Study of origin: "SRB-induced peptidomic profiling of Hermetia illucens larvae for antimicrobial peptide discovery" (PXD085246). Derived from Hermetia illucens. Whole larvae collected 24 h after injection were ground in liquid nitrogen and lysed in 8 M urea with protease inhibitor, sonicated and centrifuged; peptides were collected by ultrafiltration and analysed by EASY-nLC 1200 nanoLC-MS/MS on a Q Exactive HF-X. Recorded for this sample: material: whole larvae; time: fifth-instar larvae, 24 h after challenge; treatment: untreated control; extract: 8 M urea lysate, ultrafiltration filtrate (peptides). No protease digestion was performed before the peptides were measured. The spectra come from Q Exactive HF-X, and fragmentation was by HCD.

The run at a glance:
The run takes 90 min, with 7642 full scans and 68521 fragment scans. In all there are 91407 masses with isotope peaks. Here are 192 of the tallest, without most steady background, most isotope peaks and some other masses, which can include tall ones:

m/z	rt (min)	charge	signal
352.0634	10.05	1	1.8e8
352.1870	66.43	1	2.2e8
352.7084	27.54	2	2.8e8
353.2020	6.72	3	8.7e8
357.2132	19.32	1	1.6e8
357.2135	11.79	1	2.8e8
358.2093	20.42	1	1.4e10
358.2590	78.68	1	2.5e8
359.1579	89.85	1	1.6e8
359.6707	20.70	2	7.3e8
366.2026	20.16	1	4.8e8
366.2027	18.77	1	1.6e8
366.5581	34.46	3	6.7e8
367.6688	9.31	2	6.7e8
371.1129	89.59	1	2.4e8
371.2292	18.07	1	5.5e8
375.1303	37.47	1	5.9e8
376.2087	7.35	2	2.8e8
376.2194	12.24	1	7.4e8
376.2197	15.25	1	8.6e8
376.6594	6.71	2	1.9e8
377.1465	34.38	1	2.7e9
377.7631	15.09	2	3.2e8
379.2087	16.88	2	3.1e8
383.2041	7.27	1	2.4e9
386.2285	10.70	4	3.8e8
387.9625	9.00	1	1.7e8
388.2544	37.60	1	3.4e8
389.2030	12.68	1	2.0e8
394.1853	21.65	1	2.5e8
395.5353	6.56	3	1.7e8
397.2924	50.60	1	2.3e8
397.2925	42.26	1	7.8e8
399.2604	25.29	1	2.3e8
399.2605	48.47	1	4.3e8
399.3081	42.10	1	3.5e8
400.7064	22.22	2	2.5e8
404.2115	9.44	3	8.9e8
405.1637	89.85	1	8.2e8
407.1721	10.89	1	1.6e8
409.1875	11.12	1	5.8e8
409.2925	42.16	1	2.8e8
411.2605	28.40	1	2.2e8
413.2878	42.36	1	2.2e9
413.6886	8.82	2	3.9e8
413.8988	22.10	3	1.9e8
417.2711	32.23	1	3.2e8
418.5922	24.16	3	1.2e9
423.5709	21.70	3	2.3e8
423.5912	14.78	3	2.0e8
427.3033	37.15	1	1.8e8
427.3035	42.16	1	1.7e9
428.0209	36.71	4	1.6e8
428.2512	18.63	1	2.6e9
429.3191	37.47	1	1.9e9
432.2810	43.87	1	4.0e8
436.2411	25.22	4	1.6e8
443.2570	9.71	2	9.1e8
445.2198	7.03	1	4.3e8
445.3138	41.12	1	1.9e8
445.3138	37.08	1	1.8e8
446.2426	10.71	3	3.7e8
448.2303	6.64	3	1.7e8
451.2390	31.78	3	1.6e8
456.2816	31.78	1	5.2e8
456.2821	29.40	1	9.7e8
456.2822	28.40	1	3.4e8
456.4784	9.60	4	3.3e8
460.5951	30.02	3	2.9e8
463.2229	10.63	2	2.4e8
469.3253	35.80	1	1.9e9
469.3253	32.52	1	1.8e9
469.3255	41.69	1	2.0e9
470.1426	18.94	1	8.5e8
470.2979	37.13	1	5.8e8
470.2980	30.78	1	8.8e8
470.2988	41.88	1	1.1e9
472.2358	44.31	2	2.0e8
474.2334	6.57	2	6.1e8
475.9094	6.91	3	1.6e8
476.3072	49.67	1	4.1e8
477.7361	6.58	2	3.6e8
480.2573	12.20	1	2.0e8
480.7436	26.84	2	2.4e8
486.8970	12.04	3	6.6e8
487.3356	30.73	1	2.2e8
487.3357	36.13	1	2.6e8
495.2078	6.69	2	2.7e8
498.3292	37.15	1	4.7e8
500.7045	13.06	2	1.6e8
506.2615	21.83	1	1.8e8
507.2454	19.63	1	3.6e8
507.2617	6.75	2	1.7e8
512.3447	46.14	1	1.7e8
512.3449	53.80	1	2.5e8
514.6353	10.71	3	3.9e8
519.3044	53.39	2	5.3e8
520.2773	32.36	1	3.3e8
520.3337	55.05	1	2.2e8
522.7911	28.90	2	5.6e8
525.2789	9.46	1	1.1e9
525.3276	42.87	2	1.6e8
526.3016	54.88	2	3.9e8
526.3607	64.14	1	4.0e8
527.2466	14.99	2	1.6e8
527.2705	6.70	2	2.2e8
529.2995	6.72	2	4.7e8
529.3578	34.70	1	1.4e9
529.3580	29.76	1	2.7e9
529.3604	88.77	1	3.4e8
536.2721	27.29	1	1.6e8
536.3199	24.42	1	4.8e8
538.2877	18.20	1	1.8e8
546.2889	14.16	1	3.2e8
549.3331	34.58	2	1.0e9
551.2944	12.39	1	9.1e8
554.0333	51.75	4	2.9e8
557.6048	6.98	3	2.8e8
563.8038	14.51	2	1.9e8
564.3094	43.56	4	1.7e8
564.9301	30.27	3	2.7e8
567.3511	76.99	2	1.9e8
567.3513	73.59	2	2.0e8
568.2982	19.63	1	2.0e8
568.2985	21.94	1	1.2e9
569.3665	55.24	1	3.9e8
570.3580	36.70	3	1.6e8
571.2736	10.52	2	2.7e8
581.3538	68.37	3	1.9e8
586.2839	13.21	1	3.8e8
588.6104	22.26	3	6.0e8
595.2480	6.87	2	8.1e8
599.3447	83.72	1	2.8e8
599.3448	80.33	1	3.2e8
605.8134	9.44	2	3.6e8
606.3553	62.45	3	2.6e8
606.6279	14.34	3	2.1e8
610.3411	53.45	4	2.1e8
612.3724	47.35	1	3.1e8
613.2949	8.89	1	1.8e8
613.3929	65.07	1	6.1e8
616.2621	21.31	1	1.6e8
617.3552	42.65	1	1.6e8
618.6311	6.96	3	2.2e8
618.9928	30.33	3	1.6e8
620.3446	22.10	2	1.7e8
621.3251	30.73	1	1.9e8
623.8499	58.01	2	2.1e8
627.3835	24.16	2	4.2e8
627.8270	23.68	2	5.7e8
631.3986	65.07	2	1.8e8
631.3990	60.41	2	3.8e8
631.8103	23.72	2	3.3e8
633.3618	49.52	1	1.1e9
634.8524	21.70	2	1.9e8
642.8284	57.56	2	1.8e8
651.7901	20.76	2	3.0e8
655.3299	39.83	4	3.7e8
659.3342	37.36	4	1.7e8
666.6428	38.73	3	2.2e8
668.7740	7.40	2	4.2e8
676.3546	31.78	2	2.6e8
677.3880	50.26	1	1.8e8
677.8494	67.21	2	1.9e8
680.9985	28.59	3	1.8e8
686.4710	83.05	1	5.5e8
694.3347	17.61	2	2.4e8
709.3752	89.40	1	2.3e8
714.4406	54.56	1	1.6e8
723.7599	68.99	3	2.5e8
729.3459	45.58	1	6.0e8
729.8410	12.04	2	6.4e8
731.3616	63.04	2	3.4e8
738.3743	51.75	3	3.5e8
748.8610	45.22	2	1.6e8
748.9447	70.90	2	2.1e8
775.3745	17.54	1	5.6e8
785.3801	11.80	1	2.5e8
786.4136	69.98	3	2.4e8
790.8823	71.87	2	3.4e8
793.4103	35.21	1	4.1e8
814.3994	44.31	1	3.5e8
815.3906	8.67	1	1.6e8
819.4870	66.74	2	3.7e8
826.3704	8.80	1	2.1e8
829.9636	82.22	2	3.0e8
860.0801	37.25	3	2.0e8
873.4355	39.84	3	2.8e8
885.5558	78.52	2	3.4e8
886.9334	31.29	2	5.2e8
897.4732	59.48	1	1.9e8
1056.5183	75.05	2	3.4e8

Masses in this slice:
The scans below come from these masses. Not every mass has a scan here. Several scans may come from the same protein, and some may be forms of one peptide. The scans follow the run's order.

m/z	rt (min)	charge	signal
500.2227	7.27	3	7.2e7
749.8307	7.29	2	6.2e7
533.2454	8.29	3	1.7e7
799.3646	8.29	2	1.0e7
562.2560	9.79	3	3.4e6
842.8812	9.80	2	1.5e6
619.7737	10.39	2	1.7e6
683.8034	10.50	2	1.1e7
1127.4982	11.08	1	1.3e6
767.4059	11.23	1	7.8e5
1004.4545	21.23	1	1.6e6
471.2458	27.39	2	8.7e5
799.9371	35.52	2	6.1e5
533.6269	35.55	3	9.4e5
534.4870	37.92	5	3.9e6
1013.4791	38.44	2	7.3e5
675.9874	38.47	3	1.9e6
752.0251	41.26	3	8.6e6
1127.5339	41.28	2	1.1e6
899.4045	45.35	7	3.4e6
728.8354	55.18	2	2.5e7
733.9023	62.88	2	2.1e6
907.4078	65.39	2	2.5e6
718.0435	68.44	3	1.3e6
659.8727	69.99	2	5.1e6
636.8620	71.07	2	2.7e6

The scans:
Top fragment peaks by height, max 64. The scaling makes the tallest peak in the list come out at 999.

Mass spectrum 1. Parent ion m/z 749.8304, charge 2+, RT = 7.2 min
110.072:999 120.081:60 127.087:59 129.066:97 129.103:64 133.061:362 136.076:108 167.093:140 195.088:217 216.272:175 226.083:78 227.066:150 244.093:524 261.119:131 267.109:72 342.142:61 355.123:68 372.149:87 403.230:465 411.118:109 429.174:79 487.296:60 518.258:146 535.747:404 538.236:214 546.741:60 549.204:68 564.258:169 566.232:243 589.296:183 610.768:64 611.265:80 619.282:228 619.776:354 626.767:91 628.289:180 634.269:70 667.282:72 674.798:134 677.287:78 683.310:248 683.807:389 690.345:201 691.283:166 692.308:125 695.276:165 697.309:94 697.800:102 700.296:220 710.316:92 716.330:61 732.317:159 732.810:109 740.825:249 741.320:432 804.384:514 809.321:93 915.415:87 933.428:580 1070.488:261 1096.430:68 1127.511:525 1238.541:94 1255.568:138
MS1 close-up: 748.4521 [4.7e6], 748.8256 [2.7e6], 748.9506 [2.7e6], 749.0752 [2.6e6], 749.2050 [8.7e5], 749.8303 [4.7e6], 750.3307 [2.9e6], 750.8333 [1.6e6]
Potential peptides:
- DQQGHENTADREV 0.99
Peak assignments: 110.072 immonium H, 167.093 int. GH-CO, 195.088 int. GH, 226.083 b2-H2O, 227.066 b2-NH3, 244.093 b2, 267.109 int. HE, 355.123 b3-NH3, 372.149 b3, 403.230 y3, 429.174 b4, 518.258 y4, 535.747 y9²⁺, 538.236 a5, 549.204 b5-NH3, 564.258 y10²⁺, 566.232 b5, 589.296 y5, 619.282 y11-H2O²⁺, 619.776 y11-NH3²⁺, 626.767 b11²⁺, 628.289 y11²⁺, 667.282 a6, 683.310 y12-H2O²⁺, 683.807 y12-NH3²⁺, 690.345 y6, 695.276 b6, 740.825 precursor-H2O²⁺, 741.320 precursor-NH3²⁺, 804.384 y7, 809.321 b7, 915.415 y8-H2O, 933.428 y8, 1070.488 y9, 1096.430 b10, 1127.511 y10, 1238.541 y11-NH3, 1255.568 y11

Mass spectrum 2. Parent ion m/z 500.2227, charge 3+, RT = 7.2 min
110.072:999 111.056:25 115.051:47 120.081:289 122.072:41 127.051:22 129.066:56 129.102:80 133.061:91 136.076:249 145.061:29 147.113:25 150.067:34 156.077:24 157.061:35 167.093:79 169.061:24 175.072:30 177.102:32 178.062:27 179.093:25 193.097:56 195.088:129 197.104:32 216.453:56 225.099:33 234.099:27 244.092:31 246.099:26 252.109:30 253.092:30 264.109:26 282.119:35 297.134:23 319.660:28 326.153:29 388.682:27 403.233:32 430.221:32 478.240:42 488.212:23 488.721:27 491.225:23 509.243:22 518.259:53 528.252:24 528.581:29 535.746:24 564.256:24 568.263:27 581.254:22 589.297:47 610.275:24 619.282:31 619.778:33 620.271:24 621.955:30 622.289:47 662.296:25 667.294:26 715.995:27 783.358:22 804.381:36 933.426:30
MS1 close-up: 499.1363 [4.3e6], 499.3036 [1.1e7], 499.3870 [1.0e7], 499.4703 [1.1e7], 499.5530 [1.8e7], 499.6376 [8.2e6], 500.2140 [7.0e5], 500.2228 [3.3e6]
The same neutral mass as scan 1, in a different charge state and at about the same time. Recurring here: that scan's b2, y3, y4, y5, y7, y8, y9²⁺ and y10²⁺.
Potential peptides:
- DQQGHENTADREV 0.99
Peak assignments: 110.072 immonium H, 244.092 b2, 403.233 y3, 518.259 y4, 535.746 y9²⁺, 564.256 y10²⁺, 589.297 y5, 619.282 y11-H2O²⁺, 619.778 y11-NH3²⁺, 804.381 y7, 933.426 y8

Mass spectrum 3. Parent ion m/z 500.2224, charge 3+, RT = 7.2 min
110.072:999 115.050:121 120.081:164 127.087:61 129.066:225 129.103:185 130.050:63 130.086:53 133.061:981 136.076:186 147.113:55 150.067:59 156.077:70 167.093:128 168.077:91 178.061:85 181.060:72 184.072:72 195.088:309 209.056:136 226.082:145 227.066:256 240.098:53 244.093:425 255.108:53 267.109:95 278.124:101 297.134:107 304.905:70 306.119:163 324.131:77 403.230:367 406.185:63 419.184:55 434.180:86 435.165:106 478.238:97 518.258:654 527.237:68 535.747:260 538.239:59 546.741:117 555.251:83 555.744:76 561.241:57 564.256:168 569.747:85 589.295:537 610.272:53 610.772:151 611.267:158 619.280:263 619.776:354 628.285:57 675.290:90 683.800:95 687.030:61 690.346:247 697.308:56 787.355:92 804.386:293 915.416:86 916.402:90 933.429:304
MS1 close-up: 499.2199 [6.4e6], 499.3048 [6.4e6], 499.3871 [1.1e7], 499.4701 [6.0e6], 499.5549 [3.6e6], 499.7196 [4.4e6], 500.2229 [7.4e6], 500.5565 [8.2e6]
Same neutral mass as scan 1, at another charge and at about the same time. Recurring here: that scan's y4, y5, y6, y7, y8, y9²⁺, y10²⁺ and y11²⁺.
Potential peptides:
- DQQGHENTADREV 0.99
Peak assignments: 110.072 immonium H, 167.093 int. GH-CO, 195.088 int. GH, 226.082 b2-H2O, 227.066 b2-NH3, 244.093 b2, 267.109 int. HE, 306.119 int. GHE-H2O, 324.131 int. GHE, 403.230 y3, 518.258 y4, 527.237 y9-NH3²⁺, 535.747 y9²⁺, 555.251 y10-H2O²⁺, 555.744 y10-NH3²⁺, 564.256 y10²⁺, 589.295 y5, 619.280 y11-H2O²⁺, 619.776 y11-NH3²⁺, 628.285 y11²⁺, 683.800 y12-NH3²⁺, 690.346 y6, 787.355 y7-NH3, 804.386 y7, 915.416 y8-H2O, 916.402 y8-NH3, 933.429 y8

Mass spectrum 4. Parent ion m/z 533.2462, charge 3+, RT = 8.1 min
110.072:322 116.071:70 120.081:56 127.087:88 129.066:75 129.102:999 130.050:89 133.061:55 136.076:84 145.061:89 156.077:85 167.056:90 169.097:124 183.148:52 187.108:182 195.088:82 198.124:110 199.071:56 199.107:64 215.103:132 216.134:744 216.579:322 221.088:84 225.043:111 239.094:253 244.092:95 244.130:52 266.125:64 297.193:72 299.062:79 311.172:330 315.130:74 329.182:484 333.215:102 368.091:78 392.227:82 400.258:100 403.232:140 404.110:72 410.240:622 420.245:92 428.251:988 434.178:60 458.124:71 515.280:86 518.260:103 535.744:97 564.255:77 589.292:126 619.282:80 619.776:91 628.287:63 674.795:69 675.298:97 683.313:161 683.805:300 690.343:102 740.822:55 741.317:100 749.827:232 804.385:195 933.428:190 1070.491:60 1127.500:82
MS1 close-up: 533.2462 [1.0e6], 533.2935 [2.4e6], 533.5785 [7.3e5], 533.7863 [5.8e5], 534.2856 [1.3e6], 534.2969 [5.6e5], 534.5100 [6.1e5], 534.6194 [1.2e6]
Against scan 2, the neutral mass is about 99.07 Da heavier. Recurring here: that scan's y3, y4, y5, y7, y8, y9²⁺ and y10²⁺.
Potential peptides:
- VDQQGHENTADREV 0.99
Peak assignments: 110.072 immonium H, 187.108 a2, 215.103 b2, 403.232 y3, 518.260 y4, 535.744 y9²⁺, 564.255 y10²⁺, 589.292 y5, 619.282 y11-H2O²⁺, 619.776 y11-NH3²⁺, 628.287 y11²⁺, 683.313 y12-H2O²⁺, 683.805 y12-NH3²⁺, 690.343 y6, 740.822 b13²⁺, 741.317 y13-NH3²⁺, 749.827 y13²⁺, 804.385 y7, 933.428 y8, 1070.491 y9, 1127.500 y10

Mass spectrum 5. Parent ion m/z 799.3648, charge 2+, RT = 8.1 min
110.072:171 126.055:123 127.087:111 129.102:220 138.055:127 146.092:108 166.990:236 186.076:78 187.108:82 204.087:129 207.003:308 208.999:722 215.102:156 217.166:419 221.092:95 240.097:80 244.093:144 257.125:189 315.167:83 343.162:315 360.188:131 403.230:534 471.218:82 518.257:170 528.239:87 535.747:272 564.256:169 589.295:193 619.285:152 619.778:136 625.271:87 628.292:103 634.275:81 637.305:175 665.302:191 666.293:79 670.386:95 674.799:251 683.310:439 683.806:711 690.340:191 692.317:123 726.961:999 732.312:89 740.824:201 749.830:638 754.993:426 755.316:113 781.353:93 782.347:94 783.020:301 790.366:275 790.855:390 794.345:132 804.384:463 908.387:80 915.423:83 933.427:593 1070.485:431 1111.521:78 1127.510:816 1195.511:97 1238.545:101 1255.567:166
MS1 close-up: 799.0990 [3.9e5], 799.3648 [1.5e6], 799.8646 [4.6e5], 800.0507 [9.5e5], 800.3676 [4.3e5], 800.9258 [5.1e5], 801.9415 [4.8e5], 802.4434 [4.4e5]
The same neutral mass as scan 4, in a different charge state and at about the same time. Recurring here: that scan's y7, y8, y9, y9²⁺, y10, y10²⁺, y11²⁺ and y13²⁺.
Potential peptides:
- VDQQGHENTADREV 0.99
Peak assignments: 110.072 immonium H, 187.108 a2, 215.102 b2, 244.093 int. DQ, 257.125 int. QQ, 315.167 a3, 343.162 b3, 403.230 y3, 471.218 b4, 518.257 y4, 528.239 b5, 535.747 y9²⁺, 564.256 y10²⁺, 589.295 y5, 619.285 y11-H2O²⁺, 619.778 y11-NH3²⁺, 628.292 y11²⁺, 637.305 a6, 665.302 b6, 683.310 y12-H2O²⁺, 683.806 y12-NH3²⁺, 690.340 y6, 692.317 y12²⁺, 732.312 b13-NH3²⁺, 740.824 b13²⁺, 749.830 y13²⁺, 790.366 precursor-H2O²⁺, 790.855 precursor-NH3²⁺, 794.345 b7, 804.384 y7, 908.387 b8, 915.423 y8-H2O, 933.427 y8, 1070.485 y9, 1127.510 y10, 1238.545 y11-NH3, 1255.567 y11

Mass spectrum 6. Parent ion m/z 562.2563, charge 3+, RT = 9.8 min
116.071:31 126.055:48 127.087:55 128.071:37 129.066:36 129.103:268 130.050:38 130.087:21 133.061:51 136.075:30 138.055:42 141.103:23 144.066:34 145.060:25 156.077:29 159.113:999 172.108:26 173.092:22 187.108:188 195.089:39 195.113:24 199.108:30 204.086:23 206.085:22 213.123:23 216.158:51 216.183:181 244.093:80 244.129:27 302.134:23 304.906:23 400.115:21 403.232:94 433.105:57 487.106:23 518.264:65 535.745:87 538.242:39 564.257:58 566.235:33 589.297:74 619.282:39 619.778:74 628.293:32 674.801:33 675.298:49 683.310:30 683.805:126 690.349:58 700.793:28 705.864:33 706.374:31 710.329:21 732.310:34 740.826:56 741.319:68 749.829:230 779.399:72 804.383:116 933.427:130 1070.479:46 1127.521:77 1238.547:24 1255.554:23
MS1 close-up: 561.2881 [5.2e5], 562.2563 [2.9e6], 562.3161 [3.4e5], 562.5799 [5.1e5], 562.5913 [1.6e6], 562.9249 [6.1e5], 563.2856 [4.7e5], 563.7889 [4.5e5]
Against scan 4, this peptide measures about 87.03 Da heavier. The peaks in common include that scan's y7, y8, y9, y9²⁺, y10, y10²⁺, y11²⁺ and y13²⁺. Moved by the same mass: that scan's b2 to 302.134 (b3 here).
Potential peptides:
- SVDQQGHENTADREV 0.99
Peak assignments: 159.113 a2, 173.092 int. TA, 187.108 b2, 195.089 int. GH, 244.093 int. DQ, 302.134 b3, 403.232 y3, 518.264 y4, 535.745 y9²⁺, 564.257 y10²⁺, 589.297 y5, 619.282 y11-H2O²⁺, 619.778 y11-NH3²⁺, 628.293 y11²⁺, 683.310 y12-H2O²⁺, 683.805 y12-NH3²⁺, 690.349 y6, 740.826 y13-H2O²⁺, 741.319 y13-NH3²⁺, 749.829 y13²⁺, 804.383 y7, 933.427 y8, 1070.479 y9, 1127.521 y10, 1238.547 y11-NH3, 1255.554 y11

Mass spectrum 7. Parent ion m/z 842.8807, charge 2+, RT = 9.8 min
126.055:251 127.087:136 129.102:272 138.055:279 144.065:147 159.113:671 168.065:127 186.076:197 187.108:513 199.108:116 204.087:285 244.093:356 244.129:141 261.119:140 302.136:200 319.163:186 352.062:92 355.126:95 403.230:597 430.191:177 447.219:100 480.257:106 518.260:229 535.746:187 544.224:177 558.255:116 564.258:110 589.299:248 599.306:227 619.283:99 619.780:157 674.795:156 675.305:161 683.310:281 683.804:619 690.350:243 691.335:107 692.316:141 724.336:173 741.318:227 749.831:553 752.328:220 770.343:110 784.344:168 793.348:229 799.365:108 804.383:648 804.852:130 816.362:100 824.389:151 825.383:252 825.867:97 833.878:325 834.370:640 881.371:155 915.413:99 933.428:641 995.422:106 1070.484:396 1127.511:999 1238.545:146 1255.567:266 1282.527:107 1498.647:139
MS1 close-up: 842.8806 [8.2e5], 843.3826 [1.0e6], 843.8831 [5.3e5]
The same neutral mass as scan 6, in a different charge state and at about the same time. Shared peaks include scan 6's y7, y8, y9, y9²⁺, y10, y10²⁺, y11 and y13²⁺.
Potential peptides:
- SVDQQGHENTADREV 0.99
Peak assignments: 159.113 a2, 187.108 b2, 244.093 int. DQ, 302.136 b3, 403.230 y3, 430.191 b4, 518.260 y4, 535.746 y9²⁺, 558.255 b5, 564.258 y10²⁺, 589.299 y5, 619.283 y11-H2O²⁺, 619.780 y11-NH3²⁺, 683.310 y12-H2O²⁺, 683.804 y12-NH3²⁺, 690.350 y6, 692.316 y12²⁺, 724.336 a7, 741.318 y13-NH3²⁺, 749.831 y13²⁺, 752.328 b7, 784.344 b14²⁺, 799.365 y14²⁺, 804.383 y7, 833.878 precursor-H2O²⁺, 834.370 precursor-NH3²⁺, 881.371 b8, 915.413 y8-H2O, 933.428 y8, 995.422 b9, 1070.484 y9, 1127.511 y10, 1238.545 y11-NH3, 1255.567 y11, 1282.527 b12, 1498.647 y13

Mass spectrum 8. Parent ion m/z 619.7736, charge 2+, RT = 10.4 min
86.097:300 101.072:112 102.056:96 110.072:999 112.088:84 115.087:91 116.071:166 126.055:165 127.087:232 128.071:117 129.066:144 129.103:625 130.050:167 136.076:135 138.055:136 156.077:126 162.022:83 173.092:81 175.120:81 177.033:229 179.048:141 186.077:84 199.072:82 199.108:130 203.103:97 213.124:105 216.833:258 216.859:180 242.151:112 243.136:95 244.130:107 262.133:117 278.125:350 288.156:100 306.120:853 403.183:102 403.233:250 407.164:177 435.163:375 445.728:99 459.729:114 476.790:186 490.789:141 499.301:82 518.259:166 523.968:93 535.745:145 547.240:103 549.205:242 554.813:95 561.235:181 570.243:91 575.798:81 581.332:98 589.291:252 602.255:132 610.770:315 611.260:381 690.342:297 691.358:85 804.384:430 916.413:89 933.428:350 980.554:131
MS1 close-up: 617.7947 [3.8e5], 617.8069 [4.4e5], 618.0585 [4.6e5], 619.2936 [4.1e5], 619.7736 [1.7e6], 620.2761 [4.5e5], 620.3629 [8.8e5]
Relative to scan 3, this peptide measures about 260.11 Da lighter. Shared peaks include scan 3's y3, y4, y5, y6, y7, y8 and y9²⁺.
Potential peptides:
- (pyro)-QGHENTADREV 0.99
Peak assignments: 101.072 immonium Q, 102.056 immonium E, 110.072 immonium H, 112.088 immonium R-NH3, 173.092 int. TA, 278.125 a3, 306.120 b3, 403.233 y3, 407.164 a4, 435.163 b4, 518.259 y4, 535.745 y9²⁺, 549.205 b5, 561.235 b10²⁺, 589.291 y5, 610.770 precursor-H2O²⁺, 611.260 precursor-NH3²⁺, 690.342 y6, 804.384 y7, 933.428 y8

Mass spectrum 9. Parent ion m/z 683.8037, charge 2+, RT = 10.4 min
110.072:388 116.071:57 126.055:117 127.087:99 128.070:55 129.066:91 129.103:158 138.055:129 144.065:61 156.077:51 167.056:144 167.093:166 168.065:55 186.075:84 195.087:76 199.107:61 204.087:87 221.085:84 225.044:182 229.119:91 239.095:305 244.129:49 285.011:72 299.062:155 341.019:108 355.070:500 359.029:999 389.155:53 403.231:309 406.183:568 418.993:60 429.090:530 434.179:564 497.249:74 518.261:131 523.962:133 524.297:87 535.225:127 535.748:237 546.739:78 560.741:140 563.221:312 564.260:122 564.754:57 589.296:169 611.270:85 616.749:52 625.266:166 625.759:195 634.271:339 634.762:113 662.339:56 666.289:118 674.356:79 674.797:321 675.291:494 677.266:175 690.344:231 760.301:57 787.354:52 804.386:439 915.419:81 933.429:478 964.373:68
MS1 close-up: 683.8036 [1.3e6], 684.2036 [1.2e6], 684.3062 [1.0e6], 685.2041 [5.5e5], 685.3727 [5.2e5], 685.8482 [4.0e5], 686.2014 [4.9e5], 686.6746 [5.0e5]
Against scan 8, this peptide measures about 128.06 Da heavier. Recurring here: that scan's y3, y4, y5, y6, y7, y8 and y9²⁺. Moved by the same mass, divided by the ion's charge: that scan's b3 to 434.179 (b4 here), b4 to 563.221 (b5 here), b5 to 677.266 (b6 here), b10²⁺ to 625.266 (b11²⁺ here).
Potential peptides:
- (pyro)-QQGHENTADREV 0.99
Peak assignments: 110.072 immonium H, 167.093 int. GH-CO, 195.087 int. GH, 229.119 y2-H2O, 403.231 y3, 406.183 a4, 434.179 b4, 518.261 y4, 535.225 a5, 535.748 y9²⁺, 560.741 b10²⁺, 563.221 b5, 564.260 y10²⁺, 589.296 y5, 616.749 b11-NH3²⁺, 625.266 b11²⁺, 674.797 precursor-H2O²⁺, 675.291 precursor-NH3²⁺, 677.266 b6, 690.344 y6, 760.301 b7-H2O, 787.354 y7-NH3, 804.386 y7, 915.419 y8-H2O, 933.429 y8, 964.373 b9

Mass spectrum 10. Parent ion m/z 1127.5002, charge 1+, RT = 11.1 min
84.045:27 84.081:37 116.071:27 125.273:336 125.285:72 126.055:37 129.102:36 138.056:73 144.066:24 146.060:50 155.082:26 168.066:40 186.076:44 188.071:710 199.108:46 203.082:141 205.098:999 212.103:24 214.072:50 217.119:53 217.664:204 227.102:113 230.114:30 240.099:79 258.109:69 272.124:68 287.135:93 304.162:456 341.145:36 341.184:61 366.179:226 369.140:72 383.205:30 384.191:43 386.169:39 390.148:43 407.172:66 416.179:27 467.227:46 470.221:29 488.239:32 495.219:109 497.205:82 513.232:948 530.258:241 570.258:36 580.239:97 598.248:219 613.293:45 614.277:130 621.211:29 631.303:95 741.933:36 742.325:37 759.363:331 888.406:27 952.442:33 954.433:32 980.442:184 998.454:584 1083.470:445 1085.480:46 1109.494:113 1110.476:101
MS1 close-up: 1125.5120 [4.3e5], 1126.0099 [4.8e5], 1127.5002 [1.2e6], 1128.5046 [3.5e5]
Potential peptides:
- (pyro)-QQEQTPERE 0.95
Peak assignments: 84.045 a1, 199.108 int. TP, 212.103 a2, 227.102 int. PE, 230.114 int. QT, 240.099 b2, 258.109 int. QE, 304.162 y2, 341.145 a3, 369.140 b3, 383.205 int. PER, 386.169 int. QEQ, 497.205 b4, 513.232 y4-NH3, 530.258 y4, 580.239 b5-H2O, 598.248 b5, 613.293 y5-H2O, 614.277 y5-NH3, 631.303 y5, 759.363 y6, 888.406 y7, 980.442 b8, 998.454 y8-H2O, 1109.494 precursor-H2O, 1110.476 precursor-NH3

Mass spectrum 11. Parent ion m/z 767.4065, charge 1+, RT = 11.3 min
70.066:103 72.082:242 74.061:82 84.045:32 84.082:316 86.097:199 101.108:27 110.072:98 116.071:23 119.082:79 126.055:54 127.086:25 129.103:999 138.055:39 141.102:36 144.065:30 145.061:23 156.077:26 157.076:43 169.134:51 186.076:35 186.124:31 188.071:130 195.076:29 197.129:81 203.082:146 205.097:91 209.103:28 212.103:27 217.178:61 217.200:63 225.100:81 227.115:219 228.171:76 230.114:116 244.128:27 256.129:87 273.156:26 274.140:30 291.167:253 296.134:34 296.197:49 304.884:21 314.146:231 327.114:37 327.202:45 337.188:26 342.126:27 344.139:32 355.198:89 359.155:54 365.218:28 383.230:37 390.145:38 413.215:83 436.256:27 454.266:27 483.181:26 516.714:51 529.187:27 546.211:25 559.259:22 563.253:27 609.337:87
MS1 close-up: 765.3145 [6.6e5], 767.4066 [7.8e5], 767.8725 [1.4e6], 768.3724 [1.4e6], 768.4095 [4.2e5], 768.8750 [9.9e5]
Potential peptides:
- SAPVVSHA 0.95
Peak assignments: 70.066 immonium P, 72.082 immonium V, 110.072 immonium H, 209.103 y2-H2O, 227.115 y2, 256.129 b3, 296.134 y3-H2O, 296.197 int. PVV, 314.146 y3, 327.202 a4, 337.188 b4-H2O, 355.198 b4, 383.230 int. PVVS, 413.215 y4, 436.256 b5-H2O, 454.266 b5, 609.337 y6

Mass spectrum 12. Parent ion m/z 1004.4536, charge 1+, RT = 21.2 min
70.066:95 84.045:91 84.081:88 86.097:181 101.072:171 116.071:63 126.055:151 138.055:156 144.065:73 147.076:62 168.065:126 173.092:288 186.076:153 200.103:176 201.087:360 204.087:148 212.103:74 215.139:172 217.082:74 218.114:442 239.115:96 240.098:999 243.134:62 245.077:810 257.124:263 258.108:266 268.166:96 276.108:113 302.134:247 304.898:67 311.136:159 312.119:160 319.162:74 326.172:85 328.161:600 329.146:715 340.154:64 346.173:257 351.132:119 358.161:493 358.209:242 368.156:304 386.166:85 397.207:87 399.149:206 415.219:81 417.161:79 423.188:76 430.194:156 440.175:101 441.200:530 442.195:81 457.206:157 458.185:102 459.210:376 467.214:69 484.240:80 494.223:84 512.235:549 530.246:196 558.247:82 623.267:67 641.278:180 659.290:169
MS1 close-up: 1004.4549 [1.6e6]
Potential peptides:
- DELTAEQQA 0.98
Peak assignments: 84.045 immonium E-H2O, 86.097 immonium L/I, 101.072 immonium Q, 200.103 y2-H2O, 217.082 a2, 218.114 y2, 245.077 b2, 302.134 int. TAE, 311.136 int. AEQ-H2O, 328.161 y3-H2O, 329.146 int. AEQ, 346.173 y3, 358.161 b3, 368.156 int. EQQ-H2O, 386.166 int. EQQ, 415.219 int. ELTA, 430.194 int. TAEQ, 441.200 b4-H2O, 457.206 y4-H2O, 458.185 y4-NH3, 459.210 b4, 512.235 b5-H2O, 530.246 b5, 641.278 b6-H2O, 659.290 b6

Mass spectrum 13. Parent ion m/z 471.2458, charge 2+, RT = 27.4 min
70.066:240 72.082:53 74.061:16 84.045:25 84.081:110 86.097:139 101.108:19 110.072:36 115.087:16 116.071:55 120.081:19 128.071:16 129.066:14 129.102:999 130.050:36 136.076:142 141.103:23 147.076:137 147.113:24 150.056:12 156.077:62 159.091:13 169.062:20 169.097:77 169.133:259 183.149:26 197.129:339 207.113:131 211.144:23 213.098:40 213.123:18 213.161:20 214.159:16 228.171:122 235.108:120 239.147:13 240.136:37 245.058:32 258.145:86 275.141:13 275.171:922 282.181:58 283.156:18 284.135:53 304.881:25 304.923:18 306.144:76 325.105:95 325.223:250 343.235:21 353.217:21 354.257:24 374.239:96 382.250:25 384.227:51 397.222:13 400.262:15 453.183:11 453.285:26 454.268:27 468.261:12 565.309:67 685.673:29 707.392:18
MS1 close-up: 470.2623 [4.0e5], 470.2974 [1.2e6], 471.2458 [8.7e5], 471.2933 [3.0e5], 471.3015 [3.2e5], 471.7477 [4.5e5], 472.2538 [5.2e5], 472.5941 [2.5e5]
Potential peptides:
- AYAAPAIAGH 0.99
Peak assignments: 70.066 immonium P, 86.097 immonium L/I, 110.072 immonium H, 136.076 immonium Y, 156.077 y1, 207.113 a2, 213.098 y2, 235.108 b2, 240.136 int. AAP, 282.181 int. PAI, 283.156 y6²⁺, 284.135 y3, 306.144 b3, 353.217 int. APAI, 397.222 y4, 468.261 y5, 565.309 y6, 707.392 y8

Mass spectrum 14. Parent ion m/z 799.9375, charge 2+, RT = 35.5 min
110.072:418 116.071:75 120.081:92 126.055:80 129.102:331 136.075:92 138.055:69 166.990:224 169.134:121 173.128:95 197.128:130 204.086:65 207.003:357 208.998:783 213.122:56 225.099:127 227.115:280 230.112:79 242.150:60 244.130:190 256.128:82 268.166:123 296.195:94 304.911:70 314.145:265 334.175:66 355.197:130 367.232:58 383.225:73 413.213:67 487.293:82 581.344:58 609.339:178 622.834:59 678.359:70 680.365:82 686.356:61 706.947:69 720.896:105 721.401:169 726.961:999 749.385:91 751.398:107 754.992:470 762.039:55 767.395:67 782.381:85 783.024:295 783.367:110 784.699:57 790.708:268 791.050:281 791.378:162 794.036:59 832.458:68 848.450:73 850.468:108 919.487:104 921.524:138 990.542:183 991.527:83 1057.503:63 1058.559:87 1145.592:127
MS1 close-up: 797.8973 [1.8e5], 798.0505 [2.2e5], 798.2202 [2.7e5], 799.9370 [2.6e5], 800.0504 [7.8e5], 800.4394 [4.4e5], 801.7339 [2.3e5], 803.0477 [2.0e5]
Relative to scan 11, the neutral mass is about 831.46 Da heavier. Recurring here: scan 11's b3, b4, y2, y3, y4 and y6.
Potential peptides:
- SAPVVSHAVAAPVVSHA 0.99
Peak assignments: 110.072 immonium H, 227.115 y2, 242.150 int. AVA, 256.128 b3, 268.166 int. APV, 296.195 int. PVV, 314.145 y3, 355.197 b4, 367.232 int. APVV, 383.225 int. PVVS, 413.213 y4, 609.339 y6, 622.834 y13²⁺, 678.359 b7, 680.365 y7, 720.896 y15²⁺, 721.401 y15²⁺ M+1, 749.385 b8, 751.398 y8, 832.458 y9-H2O, 848.450 b9, 850.468 y9, 919.487 b10, 921.524 y10, 990.542 b11, 1058.559 y11, 1145.592 y12

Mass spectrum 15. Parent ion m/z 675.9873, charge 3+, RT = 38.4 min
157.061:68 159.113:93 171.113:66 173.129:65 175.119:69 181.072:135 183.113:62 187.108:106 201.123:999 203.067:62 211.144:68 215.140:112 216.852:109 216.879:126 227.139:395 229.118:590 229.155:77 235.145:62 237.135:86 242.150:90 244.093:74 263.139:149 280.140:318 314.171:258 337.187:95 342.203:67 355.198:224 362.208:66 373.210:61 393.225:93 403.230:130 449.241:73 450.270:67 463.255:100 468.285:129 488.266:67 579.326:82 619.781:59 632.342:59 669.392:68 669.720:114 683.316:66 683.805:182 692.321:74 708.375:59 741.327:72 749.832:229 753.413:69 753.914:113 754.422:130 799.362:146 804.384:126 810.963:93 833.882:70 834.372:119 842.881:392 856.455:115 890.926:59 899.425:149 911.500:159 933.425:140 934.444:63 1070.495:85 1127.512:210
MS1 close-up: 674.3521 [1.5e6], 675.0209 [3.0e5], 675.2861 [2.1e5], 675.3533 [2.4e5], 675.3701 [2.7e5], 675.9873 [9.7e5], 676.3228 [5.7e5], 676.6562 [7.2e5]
Relative to scan 6, this peptide measures about 341.19 Da heavier. Shared peaks include that scan's y3, y7, y8, y9, y10 and y13²⁺.
Potential peptides:
- DLLSVDQQGHENTADREV 0.99
Peak assignments: 159.113 int. SV-CO, 187.108 int. SV, 201.123 a2, 229.118 b2, 244.093 int. DQ, 342.203 b3, 403.230 y3, 619.781 y11-NH3²⁺, 683.316 y12-H2O²⁺, 683.805 y12-NH3²⁺, 692.321 y12²⁺, 741.327 y13-NH3²⁺, 749.832 y13²⁺, 799.362 y14²⁺, 804.384 y7, 833.882 y15-H2O²⁺, 834.372 y15-NH3²⁺, 842.881 y15²⁺, 899.425 y16²⁺, 933.425 y8, 1070.495 y9, 1127.512 y10

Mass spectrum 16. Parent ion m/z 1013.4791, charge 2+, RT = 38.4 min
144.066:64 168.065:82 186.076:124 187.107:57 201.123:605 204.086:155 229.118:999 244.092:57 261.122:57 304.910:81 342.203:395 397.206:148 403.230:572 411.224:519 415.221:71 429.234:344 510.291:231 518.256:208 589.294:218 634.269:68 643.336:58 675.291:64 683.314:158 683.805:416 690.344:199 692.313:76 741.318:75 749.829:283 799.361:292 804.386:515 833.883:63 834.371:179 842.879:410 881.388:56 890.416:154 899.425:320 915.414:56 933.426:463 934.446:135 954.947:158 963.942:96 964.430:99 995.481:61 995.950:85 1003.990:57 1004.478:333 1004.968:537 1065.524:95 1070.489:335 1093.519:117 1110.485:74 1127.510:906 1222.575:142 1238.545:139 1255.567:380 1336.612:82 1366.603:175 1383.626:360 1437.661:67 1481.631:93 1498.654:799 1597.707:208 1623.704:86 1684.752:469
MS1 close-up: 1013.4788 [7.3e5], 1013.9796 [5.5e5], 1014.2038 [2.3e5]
Same neutral mass as scan 15, in a different charge state and at about the same time. Shared peaks include scan 15's y8, y9, y10, y12²⁺, y13²⁺, y14²⁺, y15²⁺ and y16²⁺.
Potential peptides:
- DLLSVDQQGHENTADREV 0.99
Peak assignments: 187.107 int. SV, 201.123 a2, 229.118 b2, 244.092 int. DQ, 342.203 b3, 403.230 y3, 411.224 b4-H2O, 415.221 int. LSVD, 429.234 b4, 510.291 b5-H2O, 518.256 y4, 589.294 y5, 643.336 b6, 683.314 y12-H2O²⁺, 683.805 y12-NH3²⁺, 690.344 y6, 692.313 y12²⁺, 741.318 y13-NH3²⁺, 749.829 y13²⁺, 799.361 y14²⁺, 804.386 y7, 833.883 y15-H2O²⁺, 834.371 y15-NH3²⁺, 842.879 y15²⁺, 890.416 b16²⁺, 899.425 y16²⁺, 915.414 y8-H2O, 933.426 y8, 954.947 b17²⁺, 1004.478 precursor-H2O²⁺, 1004.968 precursor-NH3²⁺, 1070.489 y9, 1093.519 b10, 1110.485 y10-NH3, 1127.510 y10, 1222.575 b11, 1238.545 y11-NH3, 1255.567 y11, 1336.612 b12, 1366.603 y12-NH3, 1383.626 y12, 1437.661 b13, 1481.631 y13-NH3, 1498.654 y13, 1597.707 y14, 1684.752 y15

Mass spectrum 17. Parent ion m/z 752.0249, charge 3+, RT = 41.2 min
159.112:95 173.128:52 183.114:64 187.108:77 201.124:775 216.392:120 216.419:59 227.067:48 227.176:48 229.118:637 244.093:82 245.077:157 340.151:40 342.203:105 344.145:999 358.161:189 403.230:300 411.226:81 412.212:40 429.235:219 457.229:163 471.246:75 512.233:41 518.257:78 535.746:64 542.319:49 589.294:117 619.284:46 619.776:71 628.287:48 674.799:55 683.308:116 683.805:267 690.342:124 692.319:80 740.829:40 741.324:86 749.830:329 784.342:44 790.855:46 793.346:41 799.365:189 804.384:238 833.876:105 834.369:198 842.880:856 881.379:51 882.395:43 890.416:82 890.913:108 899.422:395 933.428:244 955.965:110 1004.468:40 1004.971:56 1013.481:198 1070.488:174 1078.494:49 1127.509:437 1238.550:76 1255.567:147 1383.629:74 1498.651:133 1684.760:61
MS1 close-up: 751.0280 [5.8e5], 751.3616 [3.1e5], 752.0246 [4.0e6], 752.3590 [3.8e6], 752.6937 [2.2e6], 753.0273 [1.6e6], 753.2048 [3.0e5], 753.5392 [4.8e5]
Compared with scan 16, the neutral mass is about 228.11 Da heavier. Shared peaks include scan 16's y12, y12²⁺, y13, y13²⁺, y14²⁺, y15, y15²⁺ and y16²⁺. Shifted by that mass, divided by the ion's charge: that scan's b2 to 457.229 (b4 here), b16²⁺ to 1004.468 (b18²⁺ here).
Potential peptides:
- VEDLLSVDQQGHENTADREV 0.99
Peak assignments: 159.112 int. SV-CO, 187.108 int. SV, 201.124 a2, 227.067 int. ED-H2O, 227.176 int. LL, 229.118 b2, 244.093 int. DQ, 245.077 int. ED, 340.151 int. EDL-H2O, 342.203 int. DLL, 344.145 b3, 358.161 int. EDL, 403.230 y3, 429.235 a4, 457.229 b4, 471.246 int. EDLL, 518.257 y4, 535.746 y9²⁺, 589.294 y5, 619.284 y11-H2O²⁺, 619.776 y11-NH3²⁺, 628.287 y11²⁺, 683.308 y12-H2O²⁺, 683.805 y12-NH3²⁺, 690.342 y6, 692.319 y12²⁺, 740.829 y13-H2O²⁺, 741.324 y13-NH3²⁺, 749.830 y13²⁺, 790.855 y14-NH3²⁺, 799.365 y14²⁺, 804.384 y7, 833.876 y15-H2O²⁺, 834.369 y15-NH3²⁺, 842.880 y15²⁺, 890.416 y16-H2O²⁺, 890.913 y16-NH3²⁺, 899.422 y16²⁺, 933.428 y8, 955.965 y17²⁺, 1004.468 b18²⁺, 1004.971 y18-NH3²⁺, 1013.481 y18²⁺, 1070.488 y9, 1127.509 y10, 1238.550 y11-NH3, 1255.567 y11, 1383.629 y12, 1498.651 y13, 1684.760 y15

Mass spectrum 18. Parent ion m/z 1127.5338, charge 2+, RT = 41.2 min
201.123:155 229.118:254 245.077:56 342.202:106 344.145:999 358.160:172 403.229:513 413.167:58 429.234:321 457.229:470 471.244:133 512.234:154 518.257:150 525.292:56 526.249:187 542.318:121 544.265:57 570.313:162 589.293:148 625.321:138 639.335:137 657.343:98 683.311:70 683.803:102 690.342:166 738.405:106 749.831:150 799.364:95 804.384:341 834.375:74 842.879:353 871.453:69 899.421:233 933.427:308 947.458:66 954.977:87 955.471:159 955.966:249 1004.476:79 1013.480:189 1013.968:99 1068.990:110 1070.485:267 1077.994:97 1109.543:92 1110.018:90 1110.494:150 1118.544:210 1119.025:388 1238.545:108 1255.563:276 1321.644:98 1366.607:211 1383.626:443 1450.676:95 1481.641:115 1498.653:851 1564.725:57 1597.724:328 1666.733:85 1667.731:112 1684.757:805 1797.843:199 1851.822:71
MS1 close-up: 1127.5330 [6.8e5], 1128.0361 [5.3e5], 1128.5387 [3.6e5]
Same neutral mass as scan 17, at another charge and at about the same time. Recurring here: that scan's y13, y13²⁺, y14²⁺, y15, y15²⁺, y16²⁺, y17²⁺ and y18²⁺.
Potential peptides:
- VEDLLSVDQQGHENTADREV 0.99
Peak assignments: 201.123 a2, 229.118 b2, 245.077 int. ED, 342.202 int. DLL, 344.145 b3, 358.160 int. EDL, 403.229 y3, 429.234 a4, 457.229 b4, 471.244 int. EDLL, 518.257 y4, 542.318 a5, 570.313 b5, 589.293 y5, 639.335 b6-H2O, 657.343 b6, 683.311 y12-H2O²⁺, 683.803 y12-NH3²⁺, 690.342 y6, 738.405 b7-H2O, 749.831 y13²⁺, 799.364 y14²⁺, 804.384 y7, 834.375 y15-NH3²⁺, 842.879 y15²⁺, 899.421 y16²⁺, 933.427 y8, 947.458 y17-NH3²⁺, 955.966 y17²⁺, 1004.476 b18²⁺, 1013.480 y18²⁺, 1068.990 b19²⁺, 1070.485 y9, 1077.994 y19²⁺, 1109.543 b10-H2O, 1119.025 precursor-NH3²⁺, 1238.545 y11-NH3, 1255.563 y11, 1321.644 b12, 1366.607 y12-NH3, 1383.626 y12, 1450.676 b13, 1498.653 y13, 1564.725 b14, 1597.724 y14, 1666.733 y15-H2O, 1667.731 y15-NH3, 1684.757 y15, 1797.843 y16, 1851.822 b17

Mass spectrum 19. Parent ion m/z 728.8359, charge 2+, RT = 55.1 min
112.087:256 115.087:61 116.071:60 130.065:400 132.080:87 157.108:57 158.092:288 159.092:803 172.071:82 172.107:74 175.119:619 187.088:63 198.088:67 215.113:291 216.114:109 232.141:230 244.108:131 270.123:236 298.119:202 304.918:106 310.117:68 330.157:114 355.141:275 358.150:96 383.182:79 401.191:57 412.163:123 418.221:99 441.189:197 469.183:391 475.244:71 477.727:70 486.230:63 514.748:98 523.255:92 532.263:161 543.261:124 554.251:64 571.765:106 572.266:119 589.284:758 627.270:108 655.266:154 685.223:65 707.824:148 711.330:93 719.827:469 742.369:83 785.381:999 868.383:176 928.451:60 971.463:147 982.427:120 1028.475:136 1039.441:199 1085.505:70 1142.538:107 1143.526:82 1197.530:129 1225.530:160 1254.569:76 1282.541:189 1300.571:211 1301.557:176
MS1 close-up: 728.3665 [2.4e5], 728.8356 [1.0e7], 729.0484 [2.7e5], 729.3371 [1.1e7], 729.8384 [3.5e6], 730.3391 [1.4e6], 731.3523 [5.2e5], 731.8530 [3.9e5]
Potential peptides:
- (pyro)-QWGGGWGRGGGWGR 0.99
Peak assignments: 112.087 immonium R-NH3, 157.108 y1-H2O, 158.092 y1-NH3, 159.092 immonium W, 172.071 int. GGG, 175.119 y1, 215.113 y2-NH3, 216.114 int. WG-CO, 232.141 y2, 244.108 int. WG, 270.123 a2, 298.119 b2, 355.141 b3, 358.150 int. WGGG, 401.191 y3-NH3, 412.163 b4, 418.221 y3, 441.189 a5, 469.183 b5, 475.244 y4, 486.230 y9-NH3²⁺, 514.748 y10-NH3²⁺, 523.255 y10²⁺, 532.263 y5, 543.261 y11-NH3²⁺, 571.765 y12-NH3²⁺, 572.266 y6-NH3, 589.284 y6, 627.270 a6, 655.266 b6, 719.827 precursor-H2O²⁺, 785.381 y8-NH3, 868.383 b8, 971.463 y9-NH3, 982.427 b10, 1028.475 y10-NH3, 1039.441 b11, 1085.505 y11-NH3, 1142.538 y12-NH3, 1197.530 a12, 1225.530 b12, 1282.541 b13

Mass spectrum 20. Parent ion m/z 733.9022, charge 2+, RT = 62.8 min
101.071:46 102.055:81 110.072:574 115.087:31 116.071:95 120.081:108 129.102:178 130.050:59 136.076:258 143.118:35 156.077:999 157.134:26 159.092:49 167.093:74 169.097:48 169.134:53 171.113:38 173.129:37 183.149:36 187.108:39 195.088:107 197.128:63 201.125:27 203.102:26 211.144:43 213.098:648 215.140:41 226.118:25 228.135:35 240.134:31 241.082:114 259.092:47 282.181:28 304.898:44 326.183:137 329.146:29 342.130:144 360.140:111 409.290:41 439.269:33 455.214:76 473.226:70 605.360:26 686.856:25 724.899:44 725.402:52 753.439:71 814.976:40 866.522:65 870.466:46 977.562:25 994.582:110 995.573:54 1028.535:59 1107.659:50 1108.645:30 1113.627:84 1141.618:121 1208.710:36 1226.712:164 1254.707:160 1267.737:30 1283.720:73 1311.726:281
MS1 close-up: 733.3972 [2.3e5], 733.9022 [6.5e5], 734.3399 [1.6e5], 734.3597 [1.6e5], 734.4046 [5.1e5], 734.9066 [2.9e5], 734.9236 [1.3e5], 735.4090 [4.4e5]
Potential peptides:
- (ac)-SETLQLRGTLLGH 0.99
Peak assignments: 101.071 immonium Q, 102.055 a1, 110.072 immonium H, 130.050 b1, 143.118 int. LG-CO, 156.077 y1, 171.113 int. LG, 195.088 y2-H2O, 197.128 int. TL-H2O, 213.098 y2, 215.140 int. TL, 241.082 b2-H2O, 259.092 b2, 326.183 y3, 342.130 b3-H2O, 360.140 b3, 439.269 y4, 455.214 b4-H2O, 473.226 b4, 724.899 precursor-H2O²⁺, 725.402 precursor-H2O²⁺ M+1, 753.439 y7, 866.522 y8, 870.466 b7, 977.562 y9-NH3, 994.582 y9, 1028.535 b9, 1107.659 y10, 1113.627 a10, 1141.618 b10, 1208.710 y11, 1226.712 a11, 1254.707 b11, 1311.726 b12

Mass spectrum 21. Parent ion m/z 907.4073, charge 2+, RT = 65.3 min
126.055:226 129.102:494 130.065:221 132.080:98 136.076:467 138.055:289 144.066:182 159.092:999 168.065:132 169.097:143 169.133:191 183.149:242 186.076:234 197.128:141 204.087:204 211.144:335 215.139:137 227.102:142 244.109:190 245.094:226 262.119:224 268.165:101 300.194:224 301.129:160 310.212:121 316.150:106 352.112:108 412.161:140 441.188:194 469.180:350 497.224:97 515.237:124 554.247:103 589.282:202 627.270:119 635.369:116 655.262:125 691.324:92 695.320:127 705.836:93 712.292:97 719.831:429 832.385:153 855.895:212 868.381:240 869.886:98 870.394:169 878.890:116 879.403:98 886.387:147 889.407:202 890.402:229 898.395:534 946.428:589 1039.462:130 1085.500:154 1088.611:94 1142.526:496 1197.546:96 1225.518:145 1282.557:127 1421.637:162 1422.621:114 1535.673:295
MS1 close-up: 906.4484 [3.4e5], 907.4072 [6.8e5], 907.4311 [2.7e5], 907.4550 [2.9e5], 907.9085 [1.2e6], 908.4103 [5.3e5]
Compared with scan 19, the neutral mass is about 357.14 Da heavier. The peaks in common include scan 19's b4, b5, b6, b8, b11, b12 and b13. Shifted by that mass: scan 19's b3 to 712.292 (b7 here), y2 to 589.282 (y6 here), y4 to 832.385 (y8 here), y5 to 889.407 (y9 here), y6 to 946.428 (y10 here).
Potential peptides:
- (pyro)-QWGGGWGRGGGWGRGGWG 0.99
Peak assignments: 159.092 immonium W, 244.109 y2-H2O, 262.119 y2, 301.129 y3-H2O, 412.161 b4, 441.188 a5, 469.180 b5, 515.237 y5-NH3, 589.282 y6, 627.270 a6, 655.262 b6, 712.292 b7, 719.831 b14²⁺, 832.385 y8, 868.381 b8, 869.886 b17²⁺, 870.394 b17²⁺ M+1, 889.407 y9, 898.395 precursor-H2O²⁺, 946.428 y10, 1039.462 b11, 1085.500 y11-NH3, 1142.526 y12-NH3, 1225.518 b12, 1282.557 b13, 1421.637 b14-NH3, 1535.673 b16-NH3

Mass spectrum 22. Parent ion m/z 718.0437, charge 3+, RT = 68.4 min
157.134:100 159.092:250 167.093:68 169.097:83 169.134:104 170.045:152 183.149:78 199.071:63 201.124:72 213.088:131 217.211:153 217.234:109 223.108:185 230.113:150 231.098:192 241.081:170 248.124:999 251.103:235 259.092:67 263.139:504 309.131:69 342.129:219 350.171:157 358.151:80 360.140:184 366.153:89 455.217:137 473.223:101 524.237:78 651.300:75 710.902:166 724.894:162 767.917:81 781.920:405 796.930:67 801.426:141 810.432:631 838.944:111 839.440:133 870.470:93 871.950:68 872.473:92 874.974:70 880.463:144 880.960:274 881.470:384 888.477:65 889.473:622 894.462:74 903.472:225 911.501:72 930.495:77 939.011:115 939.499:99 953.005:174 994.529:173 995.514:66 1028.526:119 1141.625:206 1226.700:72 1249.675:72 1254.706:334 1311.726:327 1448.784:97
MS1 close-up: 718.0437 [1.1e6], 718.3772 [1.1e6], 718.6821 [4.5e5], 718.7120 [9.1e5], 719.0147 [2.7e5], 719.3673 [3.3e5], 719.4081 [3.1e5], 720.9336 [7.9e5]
Against scan 20, the neutral mass is about 685.32 Da heavier. Shared peaks include that scan's b2, b3, b4, b7, b9, b10, b11 and b12.
Potential peptides:
- (ac)-SETLQLRGTLLGHNGWVTQ 0.99
Peak assignments: 159.092 immonium W, 201.124 int. VT, 230.113 y2-H2O, 231.098 a2, 241.081 b2-H2O, 248.124 y2, 259.092 b2, 309.131 int. GHN, 342.129 b3-H2O, 358.151 int. NGW, 360.140 b3, 366.153 int. GHNG, 455.217 b4-H2O, 473.223 b4, 724.894 b13²⁺, 767.917 y14-NH3²⁺, 781.920 b14²⁺, 801.426 b15-H2O²⁺, 810.432 b15²⁺, 870.470 b7, 888.477 y16-NH3²⁺, 894.462 b16-H2O²⁺, 903.472 b16²⁺, 939.011 y17-NH3²⁺, 953.005 b17²⁺, 994.529 b18-H2O²⁺, 1028.526 b9, 1141.625 b10, 1254.706 b11, 1311.726 b12, 1448.784 b13

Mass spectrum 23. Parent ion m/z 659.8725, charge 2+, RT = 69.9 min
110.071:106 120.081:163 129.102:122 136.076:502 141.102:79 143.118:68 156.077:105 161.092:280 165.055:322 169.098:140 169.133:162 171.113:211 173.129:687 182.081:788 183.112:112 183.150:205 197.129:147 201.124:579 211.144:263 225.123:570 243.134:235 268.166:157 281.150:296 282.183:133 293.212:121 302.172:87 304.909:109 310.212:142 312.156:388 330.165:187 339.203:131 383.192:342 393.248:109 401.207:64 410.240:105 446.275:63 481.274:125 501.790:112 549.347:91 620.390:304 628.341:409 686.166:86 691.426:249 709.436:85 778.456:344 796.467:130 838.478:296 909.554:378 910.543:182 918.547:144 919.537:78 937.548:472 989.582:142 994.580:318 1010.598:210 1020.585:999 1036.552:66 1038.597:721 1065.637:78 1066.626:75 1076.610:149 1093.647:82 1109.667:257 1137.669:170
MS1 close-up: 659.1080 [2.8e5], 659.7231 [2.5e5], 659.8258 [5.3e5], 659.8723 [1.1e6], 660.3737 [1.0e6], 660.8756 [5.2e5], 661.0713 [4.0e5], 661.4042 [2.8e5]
Potential peptides:
- (ac)-SLSAARPLVTVY 0.99
Peak assignments: 136.076 immonium Y, 173.129 int. LS-CO, 182.081 y1, 183.112 int. LS-H2O, 183.150 int. PL-CO, 201.124 int. LS, 211.144 int. PL, 225.123 b2-H2O, 243.134 b2, 281.150 y2, 302.172 a3, 310.212 int. PLV, 312.156 b3-H2O, 330.165 b3, 383.192 b4-H2O, 401.207 b4, 481.274 y4, 628.341 b6, 838.478 b8, 909.554 a9, 918.547 y8, 919.537 b9-H2O, 937.548 b9, 989.582 y9, 1010.598 a10, 1020.585 b10-H2O, 1038.597 b10, 1076.610 y10, 1109.667 a11, 1137.669 b11

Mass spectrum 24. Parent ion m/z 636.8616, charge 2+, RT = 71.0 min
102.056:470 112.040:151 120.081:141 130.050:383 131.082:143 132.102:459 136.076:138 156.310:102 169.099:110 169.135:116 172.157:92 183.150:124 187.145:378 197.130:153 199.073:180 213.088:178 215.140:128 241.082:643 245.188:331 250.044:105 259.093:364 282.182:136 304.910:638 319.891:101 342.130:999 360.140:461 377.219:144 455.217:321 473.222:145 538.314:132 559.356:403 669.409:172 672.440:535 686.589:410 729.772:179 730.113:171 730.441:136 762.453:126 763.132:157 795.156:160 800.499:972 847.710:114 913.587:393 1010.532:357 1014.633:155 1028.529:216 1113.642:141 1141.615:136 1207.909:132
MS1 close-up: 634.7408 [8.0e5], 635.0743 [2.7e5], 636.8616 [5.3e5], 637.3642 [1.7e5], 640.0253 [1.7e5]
Against scan 20, the neutral mass is about 194.08 Da lighter. Recurring here: that scan's b1, b2, b3, b4, b9 and b10. Moved by the same mass: that scan's y3 to 132.102 (y1 here), y4 to 245.188 (y2 here), y7 to 559.356 (y5 here), y8 to 672.440 (y6 here), y9 to 800.499 (y7 here).
Potential peptides:
- (ac)-SETLQLRGTLL 0.99
Peak assignments: 102.056 a1, 130.050 b1, 132.102 y1, 187.145 int. TL-CO, 197.130 int. TL-H2O, 215.140 int. TL, 241.082 b2-H2O, 245.188 y2, 259.093 b2, 342.130 b3-H2O, 360.140 b3, 455.217 b4-H2O, 473.222 b4, 559.356 y5, 672.440 y6, 800.499 y7, 913.587 y8, 1010.532 b9-H2O, 1014.633 y9, 1028.529 b9, 1141.615 b10

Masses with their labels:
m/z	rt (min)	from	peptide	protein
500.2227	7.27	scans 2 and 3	DQQGHENTADREV	Uncharacterized protein (A0A7R8UA42)
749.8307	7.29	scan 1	DQQGHENTADREV	Uncharacterized protein (A0A7R8UA42)
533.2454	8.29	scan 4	VDQQGHENTADREV	Uncharacterized protein (A0A7R8UA42)
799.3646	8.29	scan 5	VDQQGHENTADREV	Uncharacterized protein (A0A7R8UA42)
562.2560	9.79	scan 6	SVDQQGHENTADREV	Uncharacterized protein (A0A7R8UA42)
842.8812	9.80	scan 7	SVDQQGHENTADREV	Uncharacterized protein (A0A7R8UA42)
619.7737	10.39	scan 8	(pyro)-QGHENTADREV	Uncharacterized protein (A0A7R8UA42)
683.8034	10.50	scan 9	(pyro)-QQGHENTADREV	Uncharacterized protein (A0A7R8UA42)
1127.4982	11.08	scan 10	(pyro)-QQEQTPERE	Uncharacterized protein (A0A7R8YT07)
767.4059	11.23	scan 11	SAPVVSHA	Uncharacterized protein (A0A7R8UHZ9)
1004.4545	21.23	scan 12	DELTAEQQA	Uncharacterized protein (A0A7R8UA42)
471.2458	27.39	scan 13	AYAAPAIAGH	Uncharacterized protein (A0A7R8UHZ9)
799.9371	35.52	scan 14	SAPVVSHAVAAPVVSHA	Uncharacterized protein (A0A7R8UHZ9)
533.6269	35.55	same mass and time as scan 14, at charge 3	SAPVVSHAVAAPVVSHA	Uncharacterized protein (A0A7R8UHZ9)
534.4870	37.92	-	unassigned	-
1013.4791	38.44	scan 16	DLLSVDQQGHENTADREV	Uncharacterized protein (A0A7R8UA42)
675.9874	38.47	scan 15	DLLSVDQQGHENTADREV	Uncharacterized protein (A0A7R8UA42)
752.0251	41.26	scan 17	VEDLLSVDQQGHENTADREV	Uncharacterized protein (A0A7R8UA42)
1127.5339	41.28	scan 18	VEDLLSVDQQGHENTADREV	Uncharacterized protein (A0A7R8UA42)
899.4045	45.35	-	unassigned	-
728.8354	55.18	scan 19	(pyro)-QWGGGWGRGGGWGR	Uncharacterized protein (A0A7R8UA42)
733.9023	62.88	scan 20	(ac)-SETLQLRGTLLGH	Small ribosomal subunit protein RACK1 (A0A7R8UEF1)
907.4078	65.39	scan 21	(pyro)-QWGGGWGRGGGWGRGGWG	Uncharacterized protein (A0A7R8UA42)
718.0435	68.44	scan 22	(ac)-SETLQLRGTLLGHNGWVTQ	Small ribosomal subunit protein RACK1 (A0A7R8UEF1)
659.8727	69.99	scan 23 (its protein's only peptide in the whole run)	(ac)-SLSAARPLVTVY	Large ribosomal subunit protein uL4 C-terminal domain-containing protein (A0A7R8URA9) (rests on one peptide)
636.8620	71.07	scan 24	(ac)-SETLQLRGTLL	Small ribosomal subunit protein RACK1 (A0A7R8UEF1)

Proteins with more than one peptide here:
- Scans 1, 2, 3, 4, 5, 6, 7, 8, 9, 12, 15, 16, 17, 18, 19 and 21: 10 peptides of Uncharacterized protein (HERILL_LOCUS140, A0A7R8UA42). These scans cover residues 23-31, 33-52 and 54-71 of its 97 residues.
- Scans 11, 13 and 14: 3 peptides of Uncharacterized protein (HERILL_LOCUS4043, A0A7R8UHZ9). These scans cover residues 73-89 and 121-130 of its 165 residues.
- Scans 20, 22 and 24: 3 peptides of Small ribosomal subunit protein RACK1 (HERILL_LOCUS2426, A0A7R8UEF1). These scans cover residues 2-20 of its 318 residues.